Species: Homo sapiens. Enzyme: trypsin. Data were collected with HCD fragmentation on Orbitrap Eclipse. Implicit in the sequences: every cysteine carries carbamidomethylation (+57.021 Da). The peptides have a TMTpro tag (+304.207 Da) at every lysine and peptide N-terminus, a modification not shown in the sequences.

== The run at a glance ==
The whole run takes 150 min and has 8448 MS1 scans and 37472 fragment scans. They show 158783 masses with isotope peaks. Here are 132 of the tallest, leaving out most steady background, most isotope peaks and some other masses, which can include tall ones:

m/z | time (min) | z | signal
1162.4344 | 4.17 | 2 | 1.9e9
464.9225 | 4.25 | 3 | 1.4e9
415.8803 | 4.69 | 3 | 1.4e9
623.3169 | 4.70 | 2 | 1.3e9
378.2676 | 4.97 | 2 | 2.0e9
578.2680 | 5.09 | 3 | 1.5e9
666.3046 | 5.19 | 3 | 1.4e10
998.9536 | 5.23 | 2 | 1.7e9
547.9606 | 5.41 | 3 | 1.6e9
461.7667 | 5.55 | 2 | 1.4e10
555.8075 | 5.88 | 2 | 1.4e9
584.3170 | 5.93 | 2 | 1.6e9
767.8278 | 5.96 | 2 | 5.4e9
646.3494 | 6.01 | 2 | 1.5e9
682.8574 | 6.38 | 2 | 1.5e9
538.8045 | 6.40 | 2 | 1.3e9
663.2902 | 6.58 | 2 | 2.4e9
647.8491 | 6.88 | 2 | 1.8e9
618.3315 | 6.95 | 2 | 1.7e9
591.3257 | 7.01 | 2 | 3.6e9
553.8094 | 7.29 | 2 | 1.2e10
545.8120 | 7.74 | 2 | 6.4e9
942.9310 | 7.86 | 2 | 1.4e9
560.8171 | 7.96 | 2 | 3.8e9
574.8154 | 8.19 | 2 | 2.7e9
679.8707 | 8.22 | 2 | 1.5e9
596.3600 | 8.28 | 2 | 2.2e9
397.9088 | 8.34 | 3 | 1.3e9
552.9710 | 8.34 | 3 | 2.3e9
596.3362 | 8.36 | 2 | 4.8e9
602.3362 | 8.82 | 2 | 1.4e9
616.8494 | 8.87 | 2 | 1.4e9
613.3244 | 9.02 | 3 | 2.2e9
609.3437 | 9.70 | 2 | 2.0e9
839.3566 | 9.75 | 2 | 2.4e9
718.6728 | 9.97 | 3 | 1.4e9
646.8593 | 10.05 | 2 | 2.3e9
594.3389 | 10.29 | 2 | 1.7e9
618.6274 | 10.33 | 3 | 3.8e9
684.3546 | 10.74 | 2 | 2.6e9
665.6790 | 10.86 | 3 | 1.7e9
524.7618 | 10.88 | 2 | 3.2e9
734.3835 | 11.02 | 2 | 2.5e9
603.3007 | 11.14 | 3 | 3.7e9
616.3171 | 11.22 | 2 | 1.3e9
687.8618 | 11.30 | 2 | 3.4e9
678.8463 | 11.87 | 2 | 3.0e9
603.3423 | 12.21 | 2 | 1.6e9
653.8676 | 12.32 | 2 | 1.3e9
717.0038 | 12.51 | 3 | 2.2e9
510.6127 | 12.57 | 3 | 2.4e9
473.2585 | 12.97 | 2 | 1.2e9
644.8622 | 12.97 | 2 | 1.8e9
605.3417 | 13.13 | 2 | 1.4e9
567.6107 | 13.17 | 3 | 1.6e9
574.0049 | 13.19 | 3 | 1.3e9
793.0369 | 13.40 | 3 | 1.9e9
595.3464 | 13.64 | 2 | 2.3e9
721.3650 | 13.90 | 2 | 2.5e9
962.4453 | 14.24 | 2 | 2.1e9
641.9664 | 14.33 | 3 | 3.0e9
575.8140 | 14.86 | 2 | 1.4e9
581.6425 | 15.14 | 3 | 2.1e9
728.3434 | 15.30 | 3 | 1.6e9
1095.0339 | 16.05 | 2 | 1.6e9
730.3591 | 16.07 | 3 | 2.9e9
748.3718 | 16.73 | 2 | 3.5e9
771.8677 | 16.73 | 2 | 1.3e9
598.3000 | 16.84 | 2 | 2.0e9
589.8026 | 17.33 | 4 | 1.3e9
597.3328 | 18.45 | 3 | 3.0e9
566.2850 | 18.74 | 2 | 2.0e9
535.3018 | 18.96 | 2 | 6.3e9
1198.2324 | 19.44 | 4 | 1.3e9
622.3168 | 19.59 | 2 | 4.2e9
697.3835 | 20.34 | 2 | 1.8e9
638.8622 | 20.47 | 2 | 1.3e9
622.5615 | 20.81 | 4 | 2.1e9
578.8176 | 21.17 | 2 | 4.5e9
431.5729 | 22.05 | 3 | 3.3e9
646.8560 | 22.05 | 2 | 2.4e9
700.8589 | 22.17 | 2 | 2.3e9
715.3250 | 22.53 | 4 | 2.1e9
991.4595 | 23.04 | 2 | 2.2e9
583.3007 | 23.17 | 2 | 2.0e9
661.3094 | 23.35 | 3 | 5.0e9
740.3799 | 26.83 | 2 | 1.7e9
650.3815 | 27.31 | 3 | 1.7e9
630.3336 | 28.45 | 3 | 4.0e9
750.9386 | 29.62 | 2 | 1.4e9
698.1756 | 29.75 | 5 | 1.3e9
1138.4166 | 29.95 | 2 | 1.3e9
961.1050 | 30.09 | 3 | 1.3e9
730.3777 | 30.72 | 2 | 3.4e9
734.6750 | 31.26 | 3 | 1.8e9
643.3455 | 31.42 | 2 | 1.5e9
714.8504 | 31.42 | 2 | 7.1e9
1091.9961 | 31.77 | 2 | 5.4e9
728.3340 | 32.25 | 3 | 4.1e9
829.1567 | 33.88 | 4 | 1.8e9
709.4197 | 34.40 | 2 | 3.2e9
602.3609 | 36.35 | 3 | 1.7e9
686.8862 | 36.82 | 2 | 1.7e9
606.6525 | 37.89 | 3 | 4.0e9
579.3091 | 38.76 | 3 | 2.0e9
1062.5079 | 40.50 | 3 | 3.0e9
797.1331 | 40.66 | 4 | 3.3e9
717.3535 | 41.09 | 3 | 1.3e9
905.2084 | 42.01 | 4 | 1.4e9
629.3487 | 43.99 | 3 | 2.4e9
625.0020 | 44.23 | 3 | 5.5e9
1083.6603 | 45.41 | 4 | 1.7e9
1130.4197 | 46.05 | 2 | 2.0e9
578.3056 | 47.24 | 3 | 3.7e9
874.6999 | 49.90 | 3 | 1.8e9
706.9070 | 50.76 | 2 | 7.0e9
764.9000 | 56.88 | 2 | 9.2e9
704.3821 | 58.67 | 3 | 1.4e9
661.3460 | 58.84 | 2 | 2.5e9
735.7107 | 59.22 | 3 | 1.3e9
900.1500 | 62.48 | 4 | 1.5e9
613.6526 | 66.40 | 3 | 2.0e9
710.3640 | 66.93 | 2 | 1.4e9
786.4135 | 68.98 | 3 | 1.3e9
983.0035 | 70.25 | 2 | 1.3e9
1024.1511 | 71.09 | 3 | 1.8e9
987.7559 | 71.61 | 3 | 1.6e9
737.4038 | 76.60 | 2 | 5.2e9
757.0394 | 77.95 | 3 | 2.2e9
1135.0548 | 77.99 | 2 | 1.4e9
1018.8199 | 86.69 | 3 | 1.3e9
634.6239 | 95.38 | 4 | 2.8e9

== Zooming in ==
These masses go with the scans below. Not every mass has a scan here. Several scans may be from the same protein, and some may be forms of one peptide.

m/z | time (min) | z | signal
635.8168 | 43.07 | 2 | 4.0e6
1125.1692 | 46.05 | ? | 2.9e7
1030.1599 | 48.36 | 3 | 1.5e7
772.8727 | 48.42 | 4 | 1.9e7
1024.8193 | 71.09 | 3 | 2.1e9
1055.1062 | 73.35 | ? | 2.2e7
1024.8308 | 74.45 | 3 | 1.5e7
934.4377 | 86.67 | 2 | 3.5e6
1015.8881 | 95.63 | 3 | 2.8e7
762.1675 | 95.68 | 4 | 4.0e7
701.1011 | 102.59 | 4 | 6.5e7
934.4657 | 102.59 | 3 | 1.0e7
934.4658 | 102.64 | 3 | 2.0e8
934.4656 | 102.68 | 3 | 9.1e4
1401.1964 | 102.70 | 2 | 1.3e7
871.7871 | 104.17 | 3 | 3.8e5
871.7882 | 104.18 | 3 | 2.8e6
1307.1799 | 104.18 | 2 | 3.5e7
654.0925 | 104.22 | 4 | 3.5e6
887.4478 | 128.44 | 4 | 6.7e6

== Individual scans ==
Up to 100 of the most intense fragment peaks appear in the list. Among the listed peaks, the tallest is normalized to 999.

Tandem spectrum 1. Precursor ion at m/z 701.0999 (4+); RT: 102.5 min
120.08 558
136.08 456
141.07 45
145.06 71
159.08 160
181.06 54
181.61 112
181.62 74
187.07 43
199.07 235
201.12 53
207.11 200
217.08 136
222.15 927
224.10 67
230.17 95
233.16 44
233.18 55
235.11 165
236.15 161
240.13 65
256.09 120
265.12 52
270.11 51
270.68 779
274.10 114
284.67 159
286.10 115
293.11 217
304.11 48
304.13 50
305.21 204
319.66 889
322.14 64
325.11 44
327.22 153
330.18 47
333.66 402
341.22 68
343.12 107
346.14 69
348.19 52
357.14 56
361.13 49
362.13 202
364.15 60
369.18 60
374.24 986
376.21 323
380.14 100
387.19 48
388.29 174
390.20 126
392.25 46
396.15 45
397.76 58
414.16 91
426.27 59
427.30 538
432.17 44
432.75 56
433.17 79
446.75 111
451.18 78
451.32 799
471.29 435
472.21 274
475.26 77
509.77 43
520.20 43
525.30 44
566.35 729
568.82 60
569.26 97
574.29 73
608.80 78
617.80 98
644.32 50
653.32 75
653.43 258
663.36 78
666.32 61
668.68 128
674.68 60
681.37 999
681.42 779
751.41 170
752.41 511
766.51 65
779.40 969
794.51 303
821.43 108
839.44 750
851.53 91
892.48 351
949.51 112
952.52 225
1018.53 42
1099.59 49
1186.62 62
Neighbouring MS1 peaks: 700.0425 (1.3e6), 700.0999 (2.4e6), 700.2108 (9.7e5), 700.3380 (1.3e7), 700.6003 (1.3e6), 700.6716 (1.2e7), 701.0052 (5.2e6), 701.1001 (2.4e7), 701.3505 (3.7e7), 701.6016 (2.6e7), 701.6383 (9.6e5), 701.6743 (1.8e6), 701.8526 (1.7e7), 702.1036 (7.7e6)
Fragment assignments:
- 451.32: y1 +K
- 566.35: y2 +D
- 681.37: y3 +D
- 752.41: y4 +A
- 839.44: y5 +S
- 952.52: y6 +L
- 1099.59: y7 +F
- 1186.62: y8 +S
- 472.21: b1 +S(+79.97)
- 569.26: b2 +P
- 666.32: b3 +P
- 779.40: b4 +L
- 892.48: b5 +I
- 949.51: b6 +G
- 663.36: y3-H2O
- 821.43: y5-H2O
- 471.29: b2-H3PO4
- 681.42: b4-H3PO4
- 794.51: b5-H3PO4
- 851.53: b6-H3PO4
- 1018.53: b7-H2O
- 751.41: a4
- 141.07: int SA-H2O
- 145.06: int GS
- 159.08: int SA
- 187.07: int AD
- 199.07: int SE-H2O
- 201.12: int LS
- 207.11: int AY-CO
- 217.08: int SE
- 235.11: int AY
- 256.09: int GSE-H2O
- 265.12: int YE-CO
- 274.10: int GSE
- 286.10: int SES-H2O
- 293.11: int YE
- 304.11: int SES
- 304.13: int SAY-H2O
- 322.14: int SAY
- 330.18: int SFL-H2O
- 346.14: int AYE-H2O
- 348.19: int SFL
- 361.13: int GSES
- 362.13: int YES-H2O
- 364.15: int AYE
- 380.14: int YES
- 387.19: int IGSE
- 451.18: int ESAY
- 120.08: F immonium
- 136.08: Y immonium
- 305.21: whole tag
Best match: S(+79.97)PPLIGSESAYESFLSADDK [0.99]

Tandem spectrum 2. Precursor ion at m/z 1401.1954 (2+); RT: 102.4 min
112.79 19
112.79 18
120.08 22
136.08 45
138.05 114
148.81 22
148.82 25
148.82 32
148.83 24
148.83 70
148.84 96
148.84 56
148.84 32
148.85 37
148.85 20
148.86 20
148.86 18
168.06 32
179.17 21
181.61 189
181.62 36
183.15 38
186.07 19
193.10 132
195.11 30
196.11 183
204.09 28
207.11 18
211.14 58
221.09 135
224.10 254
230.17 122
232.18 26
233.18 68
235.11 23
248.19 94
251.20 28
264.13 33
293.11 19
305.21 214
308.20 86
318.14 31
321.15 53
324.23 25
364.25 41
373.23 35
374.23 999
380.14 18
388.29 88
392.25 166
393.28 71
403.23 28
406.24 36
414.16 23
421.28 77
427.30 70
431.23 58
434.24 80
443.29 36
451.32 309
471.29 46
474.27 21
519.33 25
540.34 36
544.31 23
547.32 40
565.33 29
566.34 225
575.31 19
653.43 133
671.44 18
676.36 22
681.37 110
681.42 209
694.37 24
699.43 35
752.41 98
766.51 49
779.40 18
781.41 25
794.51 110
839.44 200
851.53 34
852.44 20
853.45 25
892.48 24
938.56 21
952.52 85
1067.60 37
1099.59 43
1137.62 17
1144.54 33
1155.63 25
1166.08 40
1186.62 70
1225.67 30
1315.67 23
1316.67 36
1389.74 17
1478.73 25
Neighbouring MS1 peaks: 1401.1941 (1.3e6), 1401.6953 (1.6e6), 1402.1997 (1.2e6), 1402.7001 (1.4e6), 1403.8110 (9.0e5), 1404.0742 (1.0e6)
Same neutral mass as scan 1, in a different charge state and at about the same time. Shared peaks include that scan's y1, y2, y3, y4, y5, y6, y7 and y8.
Fragment assignments:
- 451.32: y1 +K
- 566.34: y2 +D
- 681.37: y3 +D
- 752.41: y4 +A
- 839.44: y5 +S
- 952.52: y6 +L
- 1099.59: y7 +F
- 1186.62: y8 +S
- 1315.67: y9 +E
- 1478.73: y10 +Y
- 779.40: b4
- 892.48: b5 +I
- 471.29: b2-H3PO4
- 681.42: b4-H3PO4
- 794.51: b5-H3PO4
- 851.53: b6-H3PO4
- 938.56: b7-H3PO4
- 1067.60: b8-H3PO4
- 1225.67: b10-H3PO4
- 308.20: int PPL
- 324.23: int PLI
- 380.14: int YES
- 421.28: int PPLI
- 565.33: int PPLIGS
- 120.08: F immonium
- 136.08: Y immonium
- 305.21: whole tag
- 1316.67: y9 isotope
Best match: S(+79.97)PPLIGSESAYESFLSADDK [0.99]

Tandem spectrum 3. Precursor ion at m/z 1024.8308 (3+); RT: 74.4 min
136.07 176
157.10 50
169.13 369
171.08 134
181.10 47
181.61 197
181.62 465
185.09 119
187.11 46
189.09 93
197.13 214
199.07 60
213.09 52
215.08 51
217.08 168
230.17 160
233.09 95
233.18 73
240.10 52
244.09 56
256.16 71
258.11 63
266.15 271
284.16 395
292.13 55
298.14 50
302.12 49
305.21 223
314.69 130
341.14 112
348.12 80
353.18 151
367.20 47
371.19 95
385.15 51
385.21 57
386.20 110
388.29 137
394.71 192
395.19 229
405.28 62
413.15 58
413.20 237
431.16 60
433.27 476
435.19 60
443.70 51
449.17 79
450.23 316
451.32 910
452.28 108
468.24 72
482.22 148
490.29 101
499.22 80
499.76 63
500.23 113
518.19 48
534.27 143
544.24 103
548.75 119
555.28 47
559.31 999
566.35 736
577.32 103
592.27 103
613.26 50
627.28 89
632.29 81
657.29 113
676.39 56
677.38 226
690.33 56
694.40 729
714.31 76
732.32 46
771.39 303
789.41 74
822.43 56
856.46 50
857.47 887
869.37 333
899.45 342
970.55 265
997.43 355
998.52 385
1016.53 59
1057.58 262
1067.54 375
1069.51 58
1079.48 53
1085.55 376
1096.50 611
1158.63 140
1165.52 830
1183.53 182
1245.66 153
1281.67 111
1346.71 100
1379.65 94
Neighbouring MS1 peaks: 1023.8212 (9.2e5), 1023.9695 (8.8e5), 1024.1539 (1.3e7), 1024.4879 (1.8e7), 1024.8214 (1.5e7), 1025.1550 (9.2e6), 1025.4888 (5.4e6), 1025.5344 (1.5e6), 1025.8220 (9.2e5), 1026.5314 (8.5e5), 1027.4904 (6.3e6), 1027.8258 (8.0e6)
Fragment assignments:
- 451.32: y1 +K
- 566.35: y2 +D
- 694.40: y3 +Q
- 857.47: y4 +Y
- 970.55: y5 +L
- 1057.58: y6 +S
- 1158.63: y7 +T
- 1245.66: y8 +S
- 1346.71: y9 +T
- 433.27: b1 +Q
- 490.29: b2 +G
- 657.29: b3 +S(+79.97)
- 869.37: b5 +PD
- 997.43: b6 +Q
- 1096.50: b7 +V
- 1183.53: b8 +S
- 1379.65: b10 +PV
- 676.39: y3-H2O
- 677.38: y3-NH3
- 559.31: b3-H3PO4
- 771.39: b5-H3PO4
- 899.45: b6-H3PO4
- 998.52: b7-H3PO4
- 1085.55: b8-H3PO4
- 1165.52: b8-H2O
- 1281.67: b10-H3PO4
- 405.28: a1
- 157.10: int SP-CO
- 169.13: int PV-CO
- 171.08: int TS-H2O
- 185.09: int SP
- 187.11: int VS
- 189.09: int TS
- 197.13: int PV
- 199.07: int SE-H2O
- 213.09: int PD
- 215.08: int MT-H2O
- 217.08: int SE
- 233.09: int MT
- 244.09: int DQ
- 266.15: int VSP-H2O
- 284.16: int VSP
- 292.13: int YQ
- 341.14: int PDQ
- 348.12: int SEM
- 371.19: int SPVS
- 413.20: int PVSE
- 449.17: int SEMT
- 544.24: int PVSEM
- 136.07: Y immonium
- 305.21: whole tag
Best match: QGS(+79.97)PDQVSPVSEMTSTSLYQDK [0.99]

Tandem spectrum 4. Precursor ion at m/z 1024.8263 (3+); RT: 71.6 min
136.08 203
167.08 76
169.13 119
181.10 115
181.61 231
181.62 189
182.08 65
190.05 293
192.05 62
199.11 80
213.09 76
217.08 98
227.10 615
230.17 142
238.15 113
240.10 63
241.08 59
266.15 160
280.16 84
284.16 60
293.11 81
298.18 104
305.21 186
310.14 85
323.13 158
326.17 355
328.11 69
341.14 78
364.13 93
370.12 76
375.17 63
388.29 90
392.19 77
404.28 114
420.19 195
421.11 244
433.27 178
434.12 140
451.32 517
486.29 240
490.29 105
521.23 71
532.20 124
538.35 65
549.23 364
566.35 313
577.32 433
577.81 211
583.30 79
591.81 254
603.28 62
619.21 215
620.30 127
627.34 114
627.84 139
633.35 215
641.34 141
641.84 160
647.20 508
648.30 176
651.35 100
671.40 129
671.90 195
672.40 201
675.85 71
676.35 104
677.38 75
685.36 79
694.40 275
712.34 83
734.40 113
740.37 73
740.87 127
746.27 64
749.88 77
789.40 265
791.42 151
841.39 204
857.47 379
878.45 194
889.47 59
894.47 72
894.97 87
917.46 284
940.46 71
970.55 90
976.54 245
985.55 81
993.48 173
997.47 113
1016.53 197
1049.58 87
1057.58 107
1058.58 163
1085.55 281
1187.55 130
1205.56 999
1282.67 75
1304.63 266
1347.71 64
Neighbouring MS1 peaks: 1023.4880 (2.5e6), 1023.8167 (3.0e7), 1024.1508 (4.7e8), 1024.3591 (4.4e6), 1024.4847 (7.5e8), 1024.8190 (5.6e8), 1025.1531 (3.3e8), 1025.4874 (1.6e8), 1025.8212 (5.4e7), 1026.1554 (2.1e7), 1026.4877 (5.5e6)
The same precursor as scan 3, but 3 min earlier. A modification may sit on another residue here, which would move the fragments between the two sites. The peaks in common include scan 3's b1, b2, y1, y2, y3, y4, y5 and y6.
Fragment assignments:
- 451.32: y1 +K
- 566.35: y2 +D
- 694.40: y3 +Q
- 857.47: y4 +Y
- 970.55: y5 +L
- 1057.58: y6 +S
- 433.27: b1 +Q
- 490.29: b2 +G
- 577.32: b3 +S
- 789.40: b5 +PD
- 917.46: b6 +Q
- 1016.53: b7 +V
- 677.38: y3-NH3
- 1085.55: b8-H3PO4
- 889.47: a6
- 266.15: int PVS-H2O
- 284.16: int PVS
- 341.14: int PDQ
- 364.13: int VS(+79.97)P
- 136.08: Y immonium
- 305.21: whole tag
Best match: QGSPDQVS(+79.97)PVSEMTSTSLYQDK [0.98]

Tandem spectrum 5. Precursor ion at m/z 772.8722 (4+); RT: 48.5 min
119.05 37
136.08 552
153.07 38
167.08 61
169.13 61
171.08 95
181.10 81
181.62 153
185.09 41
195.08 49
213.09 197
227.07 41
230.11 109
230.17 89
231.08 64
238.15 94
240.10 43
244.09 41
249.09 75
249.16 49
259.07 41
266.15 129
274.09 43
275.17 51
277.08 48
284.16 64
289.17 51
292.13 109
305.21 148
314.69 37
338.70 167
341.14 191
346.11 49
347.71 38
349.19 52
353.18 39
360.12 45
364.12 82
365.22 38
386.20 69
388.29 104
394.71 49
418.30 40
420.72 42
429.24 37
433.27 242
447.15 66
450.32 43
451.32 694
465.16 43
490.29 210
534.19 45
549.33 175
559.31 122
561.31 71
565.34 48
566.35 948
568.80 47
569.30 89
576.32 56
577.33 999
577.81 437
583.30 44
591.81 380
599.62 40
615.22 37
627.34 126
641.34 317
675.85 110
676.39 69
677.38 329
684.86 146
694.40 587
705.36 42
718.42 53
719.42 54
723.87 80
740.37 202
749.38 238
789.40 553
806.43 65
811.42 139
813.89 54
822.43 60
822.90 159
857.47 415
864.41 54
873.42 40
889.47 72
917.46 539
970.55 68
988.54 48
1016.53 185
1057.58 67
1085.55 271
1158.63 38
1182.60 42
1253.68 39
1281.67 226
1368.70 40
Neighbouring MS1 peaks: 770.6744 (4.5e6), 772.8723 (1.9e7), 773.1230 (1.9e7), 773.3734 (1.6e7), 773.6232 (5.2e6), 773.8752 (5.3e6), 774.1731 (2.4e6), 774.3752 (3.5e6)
Compared with scan 3, this peptide measures about 15.99 Da heavier. Recurring here: scan 3's b2, y1, y2, y3, y4, y5, y6 and y7.
Fragment assignments:
- 451.32: y1 +K
- 566.35: y2 +D
- 694.40: y3 +Q
- 347.71: y3++
- 857.47: y4 +Y
- 429.24: y4++
- 970.55: y5 +L
- 1057.58: y6 +S
- 1158.63: y7 +T
- 433.27: b1 +Q
- 490.29: b2 +G
- 577.33: b3 +S
- 789.40: b5 +PD
- 917.46: b6 +Q
- 1016.53: b7 +V
- 676.39: y3-H2O
- 677.38: y3-NH3
- 338.70: y3-H2O++
- 420.72: y4-NH3++
- 559.31: b3-H2O
- 1085.55: b8-H3PO4
- 1182.60: b9-H3PO4
- 1281.67: b10-H3PO4
- 1368.70: b11-H3PO4
- 549.33: a3
- 889.47: a6
- 988.54: a7
- 167.08: int SP-H2O
- 185.09: int SP
- 213.09: int PD
- 231.08: int M(+15.99)T-H2O
- 244.09: int DQ
- 249.09: int M(+15.99)T
- 259.07: int EM(+15.99)-H2O
- 266.15: int PVS-H2O
- 277.08: int EM(+15.99)
- 284.16: int PVS
- 292.13: int YQ
- 341.14: int PDQ
- 346.11: int SEM(+15.99)-H2O
- 364.12: int SEM(+15.99)
- 465.16: int SEM(+15.99)T
- 136.08: Y immonium
- 305.21: whole tag
Best match: QGSPDQVS(+79.97)PVSEM(+15.99)TSTSLYQDK [0.99]

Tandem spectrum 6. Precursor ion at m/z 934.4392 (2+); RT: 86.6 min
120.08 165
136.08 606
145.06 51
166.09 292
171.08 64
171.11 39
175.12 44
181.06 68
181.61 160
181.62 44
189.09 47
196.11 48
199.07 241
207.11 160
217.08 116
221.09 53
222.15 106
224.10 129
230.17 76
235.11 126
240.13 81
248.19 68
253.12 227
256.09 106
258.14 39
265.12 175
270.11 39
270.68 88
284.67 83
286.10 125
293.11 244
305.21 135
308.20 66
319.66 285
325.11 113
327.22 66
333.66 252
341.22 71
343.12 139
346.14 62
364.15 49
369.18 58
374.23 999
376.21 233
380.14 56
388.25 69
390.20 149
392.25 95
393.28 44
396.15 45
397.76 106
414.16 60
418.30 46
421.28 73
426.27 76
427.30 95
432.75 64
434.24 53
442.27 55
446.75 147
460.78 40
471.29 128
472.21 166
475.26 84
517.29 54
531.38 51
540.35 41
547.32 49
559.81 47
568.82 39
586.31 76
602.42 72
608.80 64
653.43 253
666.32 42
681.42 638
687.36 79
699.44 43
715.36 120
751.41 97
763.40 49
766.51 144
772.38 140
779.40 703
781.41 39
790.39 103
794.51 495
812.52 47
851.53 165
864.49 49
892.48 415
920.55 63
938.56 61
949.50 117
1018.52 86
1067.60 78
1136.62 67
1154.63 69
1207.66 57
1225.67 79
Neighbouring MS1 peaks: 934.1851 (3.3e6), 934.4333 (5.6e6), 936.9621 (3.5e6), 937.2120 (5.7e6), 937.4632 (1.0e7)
Relative to scan 1, the neutral mass is about 933.51 Da lighter. Shared peaks include scan 1's b1, b3, b4, b5 and b6. Moved by the same mass: that scan's y7 to 166.09 (y1 here), y8 to 253.12 (y2 here).
Fragment assignments:
- 166.09: y1 +F
- 253.12: y2 +S
- 472.21: b1 +S(+79.97)
- 666.32: b3 +PP
- 779.40: b4 +L
- 892.48: b5 +I
- 949.50: b6 +G
- 235.11: y2-H2O
- 364.15: y3-H2O
- 471.29: b2-H3PO4
- 681.42: b4-H3PO4
- 794.51: b5-H3PO4
- 851.53: b6-H3PO4
- 938.56: b7-H3PO4
- 1018.52: b7-H2O
- 1067.60: b8-H3PO4
- 1154.63: b9-H3PO4
- 1225.67: b10-H3PO4
- 751.41: a4
- 864.49: a5
- 240.13: int IGS-H2O
- 258.14: int IGS
- 308.20: int PPL
- 380.14: int YES
- 421.28: int PPLI
- 120.08: F immonium
- 136.08: Y immonium
- 305.21: whole tag
Best match: S(+79.97)PPLIGSESAYESF [0.99]

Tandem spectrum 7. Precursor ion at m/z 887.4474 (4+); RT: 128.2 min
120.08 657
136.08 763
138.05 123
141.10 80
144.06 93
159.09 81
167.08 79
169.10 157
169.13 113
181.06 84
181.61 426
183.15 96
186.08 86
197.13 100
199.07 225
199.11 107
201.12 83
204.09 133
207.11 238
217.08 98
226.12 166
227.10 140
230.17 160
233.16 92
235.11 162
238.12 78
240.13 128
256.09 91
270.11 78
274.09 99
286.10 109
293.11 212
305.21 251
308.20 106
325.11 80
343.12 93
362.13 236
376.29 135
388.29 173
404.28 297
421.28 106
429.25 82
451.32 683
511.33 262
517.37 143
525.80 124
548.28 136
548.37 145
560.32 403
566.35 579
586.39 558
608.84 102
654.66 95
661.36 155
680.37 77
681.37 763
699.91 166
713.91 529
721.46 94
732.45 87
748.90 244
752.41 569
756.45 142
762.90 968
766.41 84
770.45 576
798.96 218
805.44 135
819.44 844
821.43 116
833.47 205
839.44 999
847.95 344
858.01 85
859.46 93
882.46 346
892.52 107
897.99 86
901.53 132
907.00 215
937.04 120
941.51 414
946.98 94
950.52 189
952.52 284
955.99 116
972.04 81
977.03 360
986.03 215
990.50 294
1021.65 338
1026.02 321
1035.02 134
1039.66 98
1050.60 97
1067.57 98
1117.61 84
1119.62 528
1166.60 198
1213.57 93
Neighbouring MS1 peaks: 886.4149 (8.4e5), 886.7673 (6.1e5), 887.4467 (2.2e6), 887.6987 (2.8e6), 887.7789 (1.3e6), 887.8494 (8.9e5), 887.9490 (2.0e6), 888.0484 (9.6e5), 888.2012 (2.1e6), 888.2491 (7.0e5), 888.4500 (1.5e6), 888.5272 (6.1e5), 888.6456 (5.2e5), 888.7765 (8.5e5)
Relative to scan 2, the neutral mass is about 745.38 Da heavier. Shared peaks include that scan's y1, y2, y3, y4, y5 and y6.
Fragment assignments:
- 451.32: y1 +K
- 566.35: y2 +D
- 681.37: y3 +D
- 752.41: y4 +A
- 839.44: y5 +S
- 952.52: y6 +L
- 404.28: b1 +V
- 517.37: b2 +L
- 1050.60: b6
- 525.80: b6++
- 762.90: b10++
- 819.44: b11++ +I
- 847.95: b12++ +G
- 955.99: b14++ +SE
- 1035.02: b16++ +SA
- 821.43: y5-H2O
- 586.39: b3-H3PO4
- 1119.62: b7-H3PO4
- 560.32: b7-H3PO4++
- 608.84: b8-H3PO4++
- 713.91: b10-H3PO4++
- 770.45: b11-H3PO4++
- 798.96: b12-H3PO4++
- 882.46: b13-H2O++
- 907.00: b14-H3PO4++
- 946.98: b14-H2O++
- 950.52: b15-H3PO4++
- 990.50: b15-H2O++
- 986.03: b16-H3PO4++
- 1026.02: b16-H2O++
- 1067.57: b17-H3PO4++
- 376.29: a1
- 199.07: int SE-H2O
- 201.12: int LS
- 207.11: int AY-CO
- 217.08: int SE
- 235.11: int AY
- 293.11: int YE
- 308.20: int PPL
- 421.28: int PPLI
- 120.08: F immonium
- 136.08: Y immonium
- 305.21: whole tag
Best match: VLS(+79.97)PLRS(+79.97)PPLIGSESAYESFLSADDK [0.99]

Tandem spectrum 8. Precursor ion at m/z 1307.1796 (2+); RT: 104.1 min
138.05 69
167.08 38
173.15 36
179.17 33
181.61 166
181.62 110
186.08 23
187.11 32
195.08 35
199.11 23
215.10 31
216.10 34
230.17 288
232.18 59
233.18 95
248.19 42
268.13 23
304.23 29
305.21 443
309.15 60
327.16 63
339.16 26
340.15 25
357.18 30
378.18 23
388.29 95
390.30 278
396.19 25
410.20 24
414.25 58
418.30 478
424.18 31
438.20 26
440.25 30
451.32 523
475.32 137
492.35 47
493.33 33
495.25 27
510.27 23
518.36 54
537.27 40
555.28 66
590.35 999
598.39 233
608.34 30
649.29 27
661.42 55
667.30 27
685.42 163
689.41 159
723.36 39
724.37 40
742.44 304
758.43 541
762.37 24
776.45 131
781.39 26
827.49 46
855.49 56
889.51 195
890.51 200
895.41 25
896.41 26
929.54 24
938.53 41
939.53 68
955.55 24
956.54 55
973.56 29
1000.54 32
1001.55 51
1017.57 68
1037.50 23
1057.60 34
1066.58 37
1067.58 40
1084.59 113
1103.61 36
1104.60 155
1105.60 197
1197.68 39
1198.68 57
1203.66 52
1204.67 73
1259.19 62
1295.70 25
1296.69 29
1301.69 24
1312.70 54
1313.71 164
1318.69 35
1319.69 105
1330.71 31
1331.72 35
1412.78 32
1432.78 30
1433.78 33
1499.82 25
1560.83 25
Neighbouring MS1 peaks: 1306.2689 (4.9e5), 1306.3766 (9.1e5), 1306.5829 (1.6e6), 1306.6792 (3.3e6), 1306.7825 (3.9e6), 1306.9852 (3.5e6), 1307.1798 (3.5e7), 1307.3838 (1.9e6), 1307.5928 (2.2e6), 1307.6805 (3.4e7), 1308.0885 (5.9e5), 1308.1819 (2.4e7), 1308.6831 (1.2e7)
Fragment assignments:
- 451.32: y1 +K
- 598.39: y2 +F
- 685.42: y3 +S
- 742.44: y4 +G
- 889.51: y5 +F
- 1017.57: y6 +Q
- 1104.60: y7 +S
- 1203.66: y8 +V
- 1318.69: y9 +D
- 418.30: b1 +L
- 475.32: b2 +G
- 590.35: b3 +D
- 689.41: b4 +V
- 776.45: b5 +S
- 1000.54: y6-NH3
- 758.43: b5-H2O
- 855.49: b6-H2O
- 956.54: b7-H3PO4
- 1084.59: b8-H3PO4
- 1197.68: b9-H3PO4
- 1312.70: b10-H3PO4
- 390.30: a1
- 661.42: a4
- 187.11: int VS
- 215.10: int DV
- 216.10: int SQ
- 357.18: int QID
- 305.21: whole tag
- 890.51: y5 isotope
- 1105.60: y7 isotope
- 1198.68: b9-H3PO4 isotope
- 1204.67: y8 isotope
Best match: LGDVSPT(+79.97)QIDVSQFGSFK [0.85]; alternatively LGDVS(+79.97)PTQIDVSQFGSFK [0.15]
These differ only in where the modification sits.

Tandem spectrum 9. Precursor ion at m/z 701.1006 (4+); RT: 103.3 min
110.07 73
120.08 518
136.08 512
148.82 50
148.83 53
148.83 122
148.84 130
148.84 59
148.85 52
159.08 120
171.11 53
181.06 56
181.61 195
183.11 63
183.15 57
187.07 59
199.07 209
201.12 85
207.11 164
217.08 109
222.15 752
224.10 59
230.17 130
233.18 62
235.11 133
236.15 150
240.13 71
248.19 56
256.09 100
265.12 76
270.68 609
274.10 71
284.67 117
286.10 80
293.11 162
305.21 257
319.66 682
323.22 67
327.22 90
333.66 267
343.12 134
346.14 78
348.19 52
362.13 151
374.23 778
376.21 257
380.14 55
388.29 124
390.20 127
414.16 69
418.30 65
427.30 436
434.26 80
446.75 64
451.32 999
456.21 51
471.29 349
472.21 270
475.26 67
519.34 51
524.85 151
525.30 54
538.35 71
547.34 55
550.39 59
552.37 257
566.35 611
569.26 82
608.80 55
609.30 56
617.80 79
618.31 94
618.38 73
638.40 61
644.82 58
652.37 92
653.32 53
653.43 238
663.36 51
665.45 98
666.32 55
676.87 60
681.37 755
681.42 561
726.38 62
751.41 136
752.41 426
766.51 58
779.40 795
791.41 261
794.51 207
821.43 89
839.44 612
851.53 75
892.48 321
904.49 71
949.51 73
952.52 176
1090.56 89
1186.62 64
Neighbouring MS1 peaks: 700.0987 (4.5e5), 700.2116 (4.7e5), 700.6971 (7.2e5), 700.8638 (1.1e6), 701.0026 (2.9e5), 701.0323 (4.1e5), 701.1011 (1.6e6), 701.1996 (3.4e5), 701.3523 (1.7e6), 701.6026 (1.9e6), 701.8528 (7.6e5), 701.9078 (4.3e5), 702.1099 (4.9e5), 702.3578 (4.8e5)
Same precursor as scan 1. Shared peaks include that scan's b6, y1, y2, y3, y4, y5, y6 and y8.
Fragment assignments:
- 451.32: y1 +K
- 566.35: y2 +D
- 681.37: y3 +D
- 752.41: y4 +A
- 839.44: y5 +S
- 952.52: y6 +L
- 1186.62: y8 +SF
- 472.21: b1 +S(+79.97)
- 569.26: b2 +P
- 666.32: b3 +P
- 779.40: b4 +L
- 892.48: b5 +I
- 949.51: b6 +G
- 663.36: y3-H2O
- 821.43: y5-H2O
- 471.29: b2-H3PO4
- 681.42: b4-H3PO4
- 794.51: b5-H3PO4
- 851.53: b6-H3PO4
- 751.41: a4
- 159.08: int SA
- 171.11: int IG
- 183.11: int LS-H2O
- 187.07: int AD
- 199.07: int SE-H2O
- 201.12: int LS
- 207.11: int AY-CO
- 217.08: int SE
- 235.11: int AY
- 256.09: int GSE-H2O
- 265.12: int YE-CO
- 274.10: int GSE
- 293.11: int YE
- 348.19: int SFL
- 362.13: int YES-H2O
- 380.14: int YES
- 120.08: F immonium
- 136.08: Y immonium
- 305.21: whole tag
Best match: S(+79.97)PPLIGSESAYESFLSADDK [0.99]

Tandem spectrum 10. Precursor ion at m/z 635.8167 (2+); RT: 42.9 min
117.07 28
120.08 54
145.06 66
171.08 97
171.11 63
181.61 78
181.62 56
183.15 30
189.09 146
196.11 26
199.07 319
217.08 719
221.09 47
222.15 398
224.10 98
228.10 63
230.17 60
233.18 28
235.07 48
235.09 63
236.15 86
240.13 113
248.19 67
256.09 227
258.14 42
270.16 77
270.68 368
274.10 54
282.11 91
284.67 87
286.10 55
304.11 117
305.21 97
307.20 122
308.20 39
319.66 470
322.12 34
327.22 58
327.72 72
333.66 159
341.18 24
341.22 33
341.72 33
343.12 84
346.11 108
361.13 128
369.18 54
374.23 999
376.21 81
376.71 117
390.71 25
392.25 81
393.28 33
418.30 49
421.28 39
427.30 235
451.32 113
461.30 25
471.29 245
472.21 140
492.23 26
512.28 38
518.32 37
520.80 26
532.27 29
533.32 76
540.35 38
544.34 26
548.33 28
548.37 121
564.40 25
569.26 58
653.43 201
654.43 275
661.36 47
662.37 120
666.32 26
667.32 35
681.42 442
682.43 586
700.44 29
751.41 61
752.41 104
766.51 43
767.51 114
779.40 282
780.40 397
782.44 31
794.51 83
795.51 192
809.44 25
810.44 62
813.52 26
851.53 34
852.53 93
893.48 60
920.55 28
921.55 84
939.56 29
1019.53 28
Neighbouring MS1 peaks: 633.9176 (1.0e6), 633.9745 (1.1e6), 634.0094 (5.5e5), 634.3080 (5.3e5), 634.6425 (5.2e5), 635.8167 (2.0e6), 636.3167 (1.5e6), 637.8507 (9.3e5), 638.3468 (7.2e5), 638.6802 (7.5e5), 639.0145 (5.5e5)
Compared with scan 6, the neutral mass is about 597.25 Da lighter. Shared peaks include that scan's b1, b3 and b4.
Fragment assignments:
- 235.09: y2 +ES
- 322.12: y3 +S
- 492.23: y5 +IG
- 472.21: b1 +S(+79.97)
- 569.26: b2 +P
- 666.32: b3 +P
- 779.40: b4 +L
- 217.08: y2-H2O
- 304.11: y3-H2O
- 361.13: y4-H2O
- 471.29: b2-H3PO4
- 681.42: b4-H3PO4
- 794.51: b5-H3PO4
- 851.53: b6-H3PO4
- 751.41: a4
- 240.13: int IGS-H2O
- 256.09: int GSE-H2O
- 258.14: int IGS
- 274.10: int GSE
- 308.20: int PPL
- 421.28: int PPLI
- 305.21: whole tag
Best match: S(+79.97)PPLIGSES [0.99]

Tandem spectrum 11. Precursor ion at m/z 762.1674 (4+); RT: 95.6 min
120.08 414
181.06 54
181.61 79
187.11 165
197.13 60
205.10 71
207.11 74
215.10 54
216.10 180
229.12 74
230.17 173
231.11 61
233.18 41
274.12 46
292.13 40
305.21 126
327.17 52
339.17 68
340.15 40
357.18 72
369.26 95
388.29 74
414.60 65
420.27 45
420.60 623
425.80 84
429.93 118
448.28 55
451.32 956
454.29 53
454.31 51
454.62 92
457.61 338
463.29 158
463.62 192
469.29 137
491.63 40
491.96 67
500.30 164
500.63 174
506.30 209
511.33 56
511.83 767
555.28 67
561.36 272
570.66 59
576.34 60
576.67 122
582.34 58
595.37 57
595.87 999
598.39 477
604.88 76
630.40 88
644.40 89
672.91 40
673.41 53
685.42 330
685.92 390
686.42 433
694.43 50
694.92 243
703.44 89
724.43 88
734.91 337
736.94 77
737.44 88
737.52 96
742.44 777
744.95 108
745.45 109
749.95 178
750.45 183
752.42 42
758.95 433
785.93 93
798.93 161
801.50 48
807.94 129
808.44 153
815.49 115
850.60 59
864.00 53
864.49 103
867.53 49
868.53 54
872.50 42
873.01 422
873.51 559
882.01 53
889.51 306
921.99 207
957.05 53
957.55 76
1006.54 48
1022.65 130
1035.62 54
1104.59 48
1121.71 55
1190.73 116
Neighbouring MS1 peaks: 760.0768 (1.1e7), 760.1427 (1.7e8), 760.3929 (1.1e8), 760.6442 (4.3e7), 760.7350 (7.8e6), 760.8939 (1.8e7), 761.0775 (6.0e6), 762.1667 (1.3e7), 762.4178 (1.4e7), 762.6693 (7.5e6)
Relative to scan 8, the neutral mass is about 432.30 Da heavier. The peaks in common include scan 8's y1, y2, y3, y4, y5 and y7. Shifted by that mass: scan 8's b1 to 850.60 (b2 here), b3 to 1022.65 (b4 here), b4 to 1121.71 (b5 here).
Fragment assignments:
- 451.32: y1 +K
- 598.39: y2 +F
- 685.42: y3 +S
- 742.44: y4 +G
- 889.51: y5 +F
- 1104.59: y7 +SQ
- 737.52: b1 +K
- 369.26: b1++
- 850.60: b2 +L
- 425.80: b2++
- 454.31: b3++ +G
- 1022.65: b4 +D
- 511.83: b4++
- 1121.71: b5 +V
- 561.36: b5++
- 807.94: b9++
- 921.99: b11++ +ID
- 724.43: y4-H2O
- 1190.73: b6-H3PO4
- 595.87: b6-H3PO4++
- 644.40: b7-H3PO4++
- 694.92: b8-H3PO4++
- 734.91: b8-H2O++
- 758.95: b9-H3PO4++
- 798.93: b9-H2O++
- 815.49: b10-H3PO4++
- 873.01: b11-H3PO4++
- 1006.54: b13-NH3++
- 187.11: int VS
- 205.10: int FG
- 215.10: int DV
- 216.10: int SQ
- 229.12: int ID
- 274.12: int FGS-H2O
- 292.13: int FGS
- 327.17: int PTQ
- 357.18: int QID
- 555.28: int PTQID
- 120.08: F immonium
- 305.21: whole tag
- 808.44: b9++ isotope
- 873.51: b11-H3PO4++ isotope
Best match: KLGDVS(+79.97)PTQIDVSQFGSFK [0.98]

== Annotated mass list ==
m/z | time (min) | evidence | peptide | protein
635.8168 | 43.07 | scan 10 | S(+79.97)PPLIGSES | MAP1B
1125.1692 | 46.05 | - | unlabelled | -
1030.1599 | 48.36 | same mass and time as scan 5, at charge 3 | QGSPDQVS(+79.97)PVSEM(+15.99)TSTSLYQDK | MAP1B
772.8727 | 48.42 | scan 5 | QGSPDQVS(+79.97)PVSEM(+15.99)TSTSLYQDK | MAP1B
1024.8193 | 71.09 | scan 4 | QGSPDQVS(+79.97)PVSEMTSTSLYQDK | MAP1B
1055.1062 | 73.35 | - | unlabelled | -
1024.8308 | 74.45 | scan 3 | QGS(+79.97)PDQVSPVSEMTSTSLYQDK | MAP1B
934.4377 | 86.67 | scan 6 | S(+79.97)PPLIGSESAYESF | MAP1B
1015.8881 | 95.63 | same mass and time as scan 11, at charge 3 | KLGDVS(+79.97)PTQIDVSQFGSFK | MAP1B
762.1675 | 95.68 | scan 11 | KLGDVS(+79.97)PTQIDVSQFGSFK | MAP1B
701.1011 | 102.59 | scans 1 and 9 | S(+79.97)PPLIGSESAYESFLSADDK | MAP1B
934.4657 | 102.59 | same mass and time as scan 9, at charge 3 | S(+79.97)PPLIGSESAYESFLSADDK | MAP1B
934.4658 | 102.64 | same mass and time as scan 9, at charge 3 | S(+79.97)PPLIGSESAYESFLSADDK | MAP1B
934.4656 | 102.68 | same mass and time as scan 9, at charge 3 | S(+79.97)PPLIGSESAYESFLSADDK | MAP1B
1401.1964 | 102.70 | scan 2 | S(+79.97)PPLIGSESAYESFLSADDK | MAP1B
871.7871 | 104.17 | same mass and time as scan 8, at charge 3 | LGDVSPT(+79.97)QIDVSQFGSFK (site uncertain) | MAP1B
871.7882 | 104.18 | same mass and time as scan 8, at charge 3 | LGDVSPT(+79.97)QIDVSQFGSFK (site uncertain) | MAP1B
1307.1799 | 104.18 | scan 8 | LGDVSPT(+79.97)QIDVSQFGSFK (site uncertain) | MAP1B
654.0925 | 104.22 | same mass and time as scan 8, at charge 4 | LGDVSPT(+79.97)QIDVSQFGSFK (site uncertain) | MAP1B
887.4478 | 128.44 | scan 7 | VLS(+79.97)PLRS(+79.97)PPLIGSESAYESFLSADDK | MAP1B

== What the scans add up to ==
- Scans 1, 2, 3, 4, 5, 6, 7, 8, 9, 10 and 11: 7 peptides of Microtubule-associated protein 1B (MAP1B, P46821). These scans cover residues 1394-1419, 1436-1457 and 1496-1514 of its 2468 residues.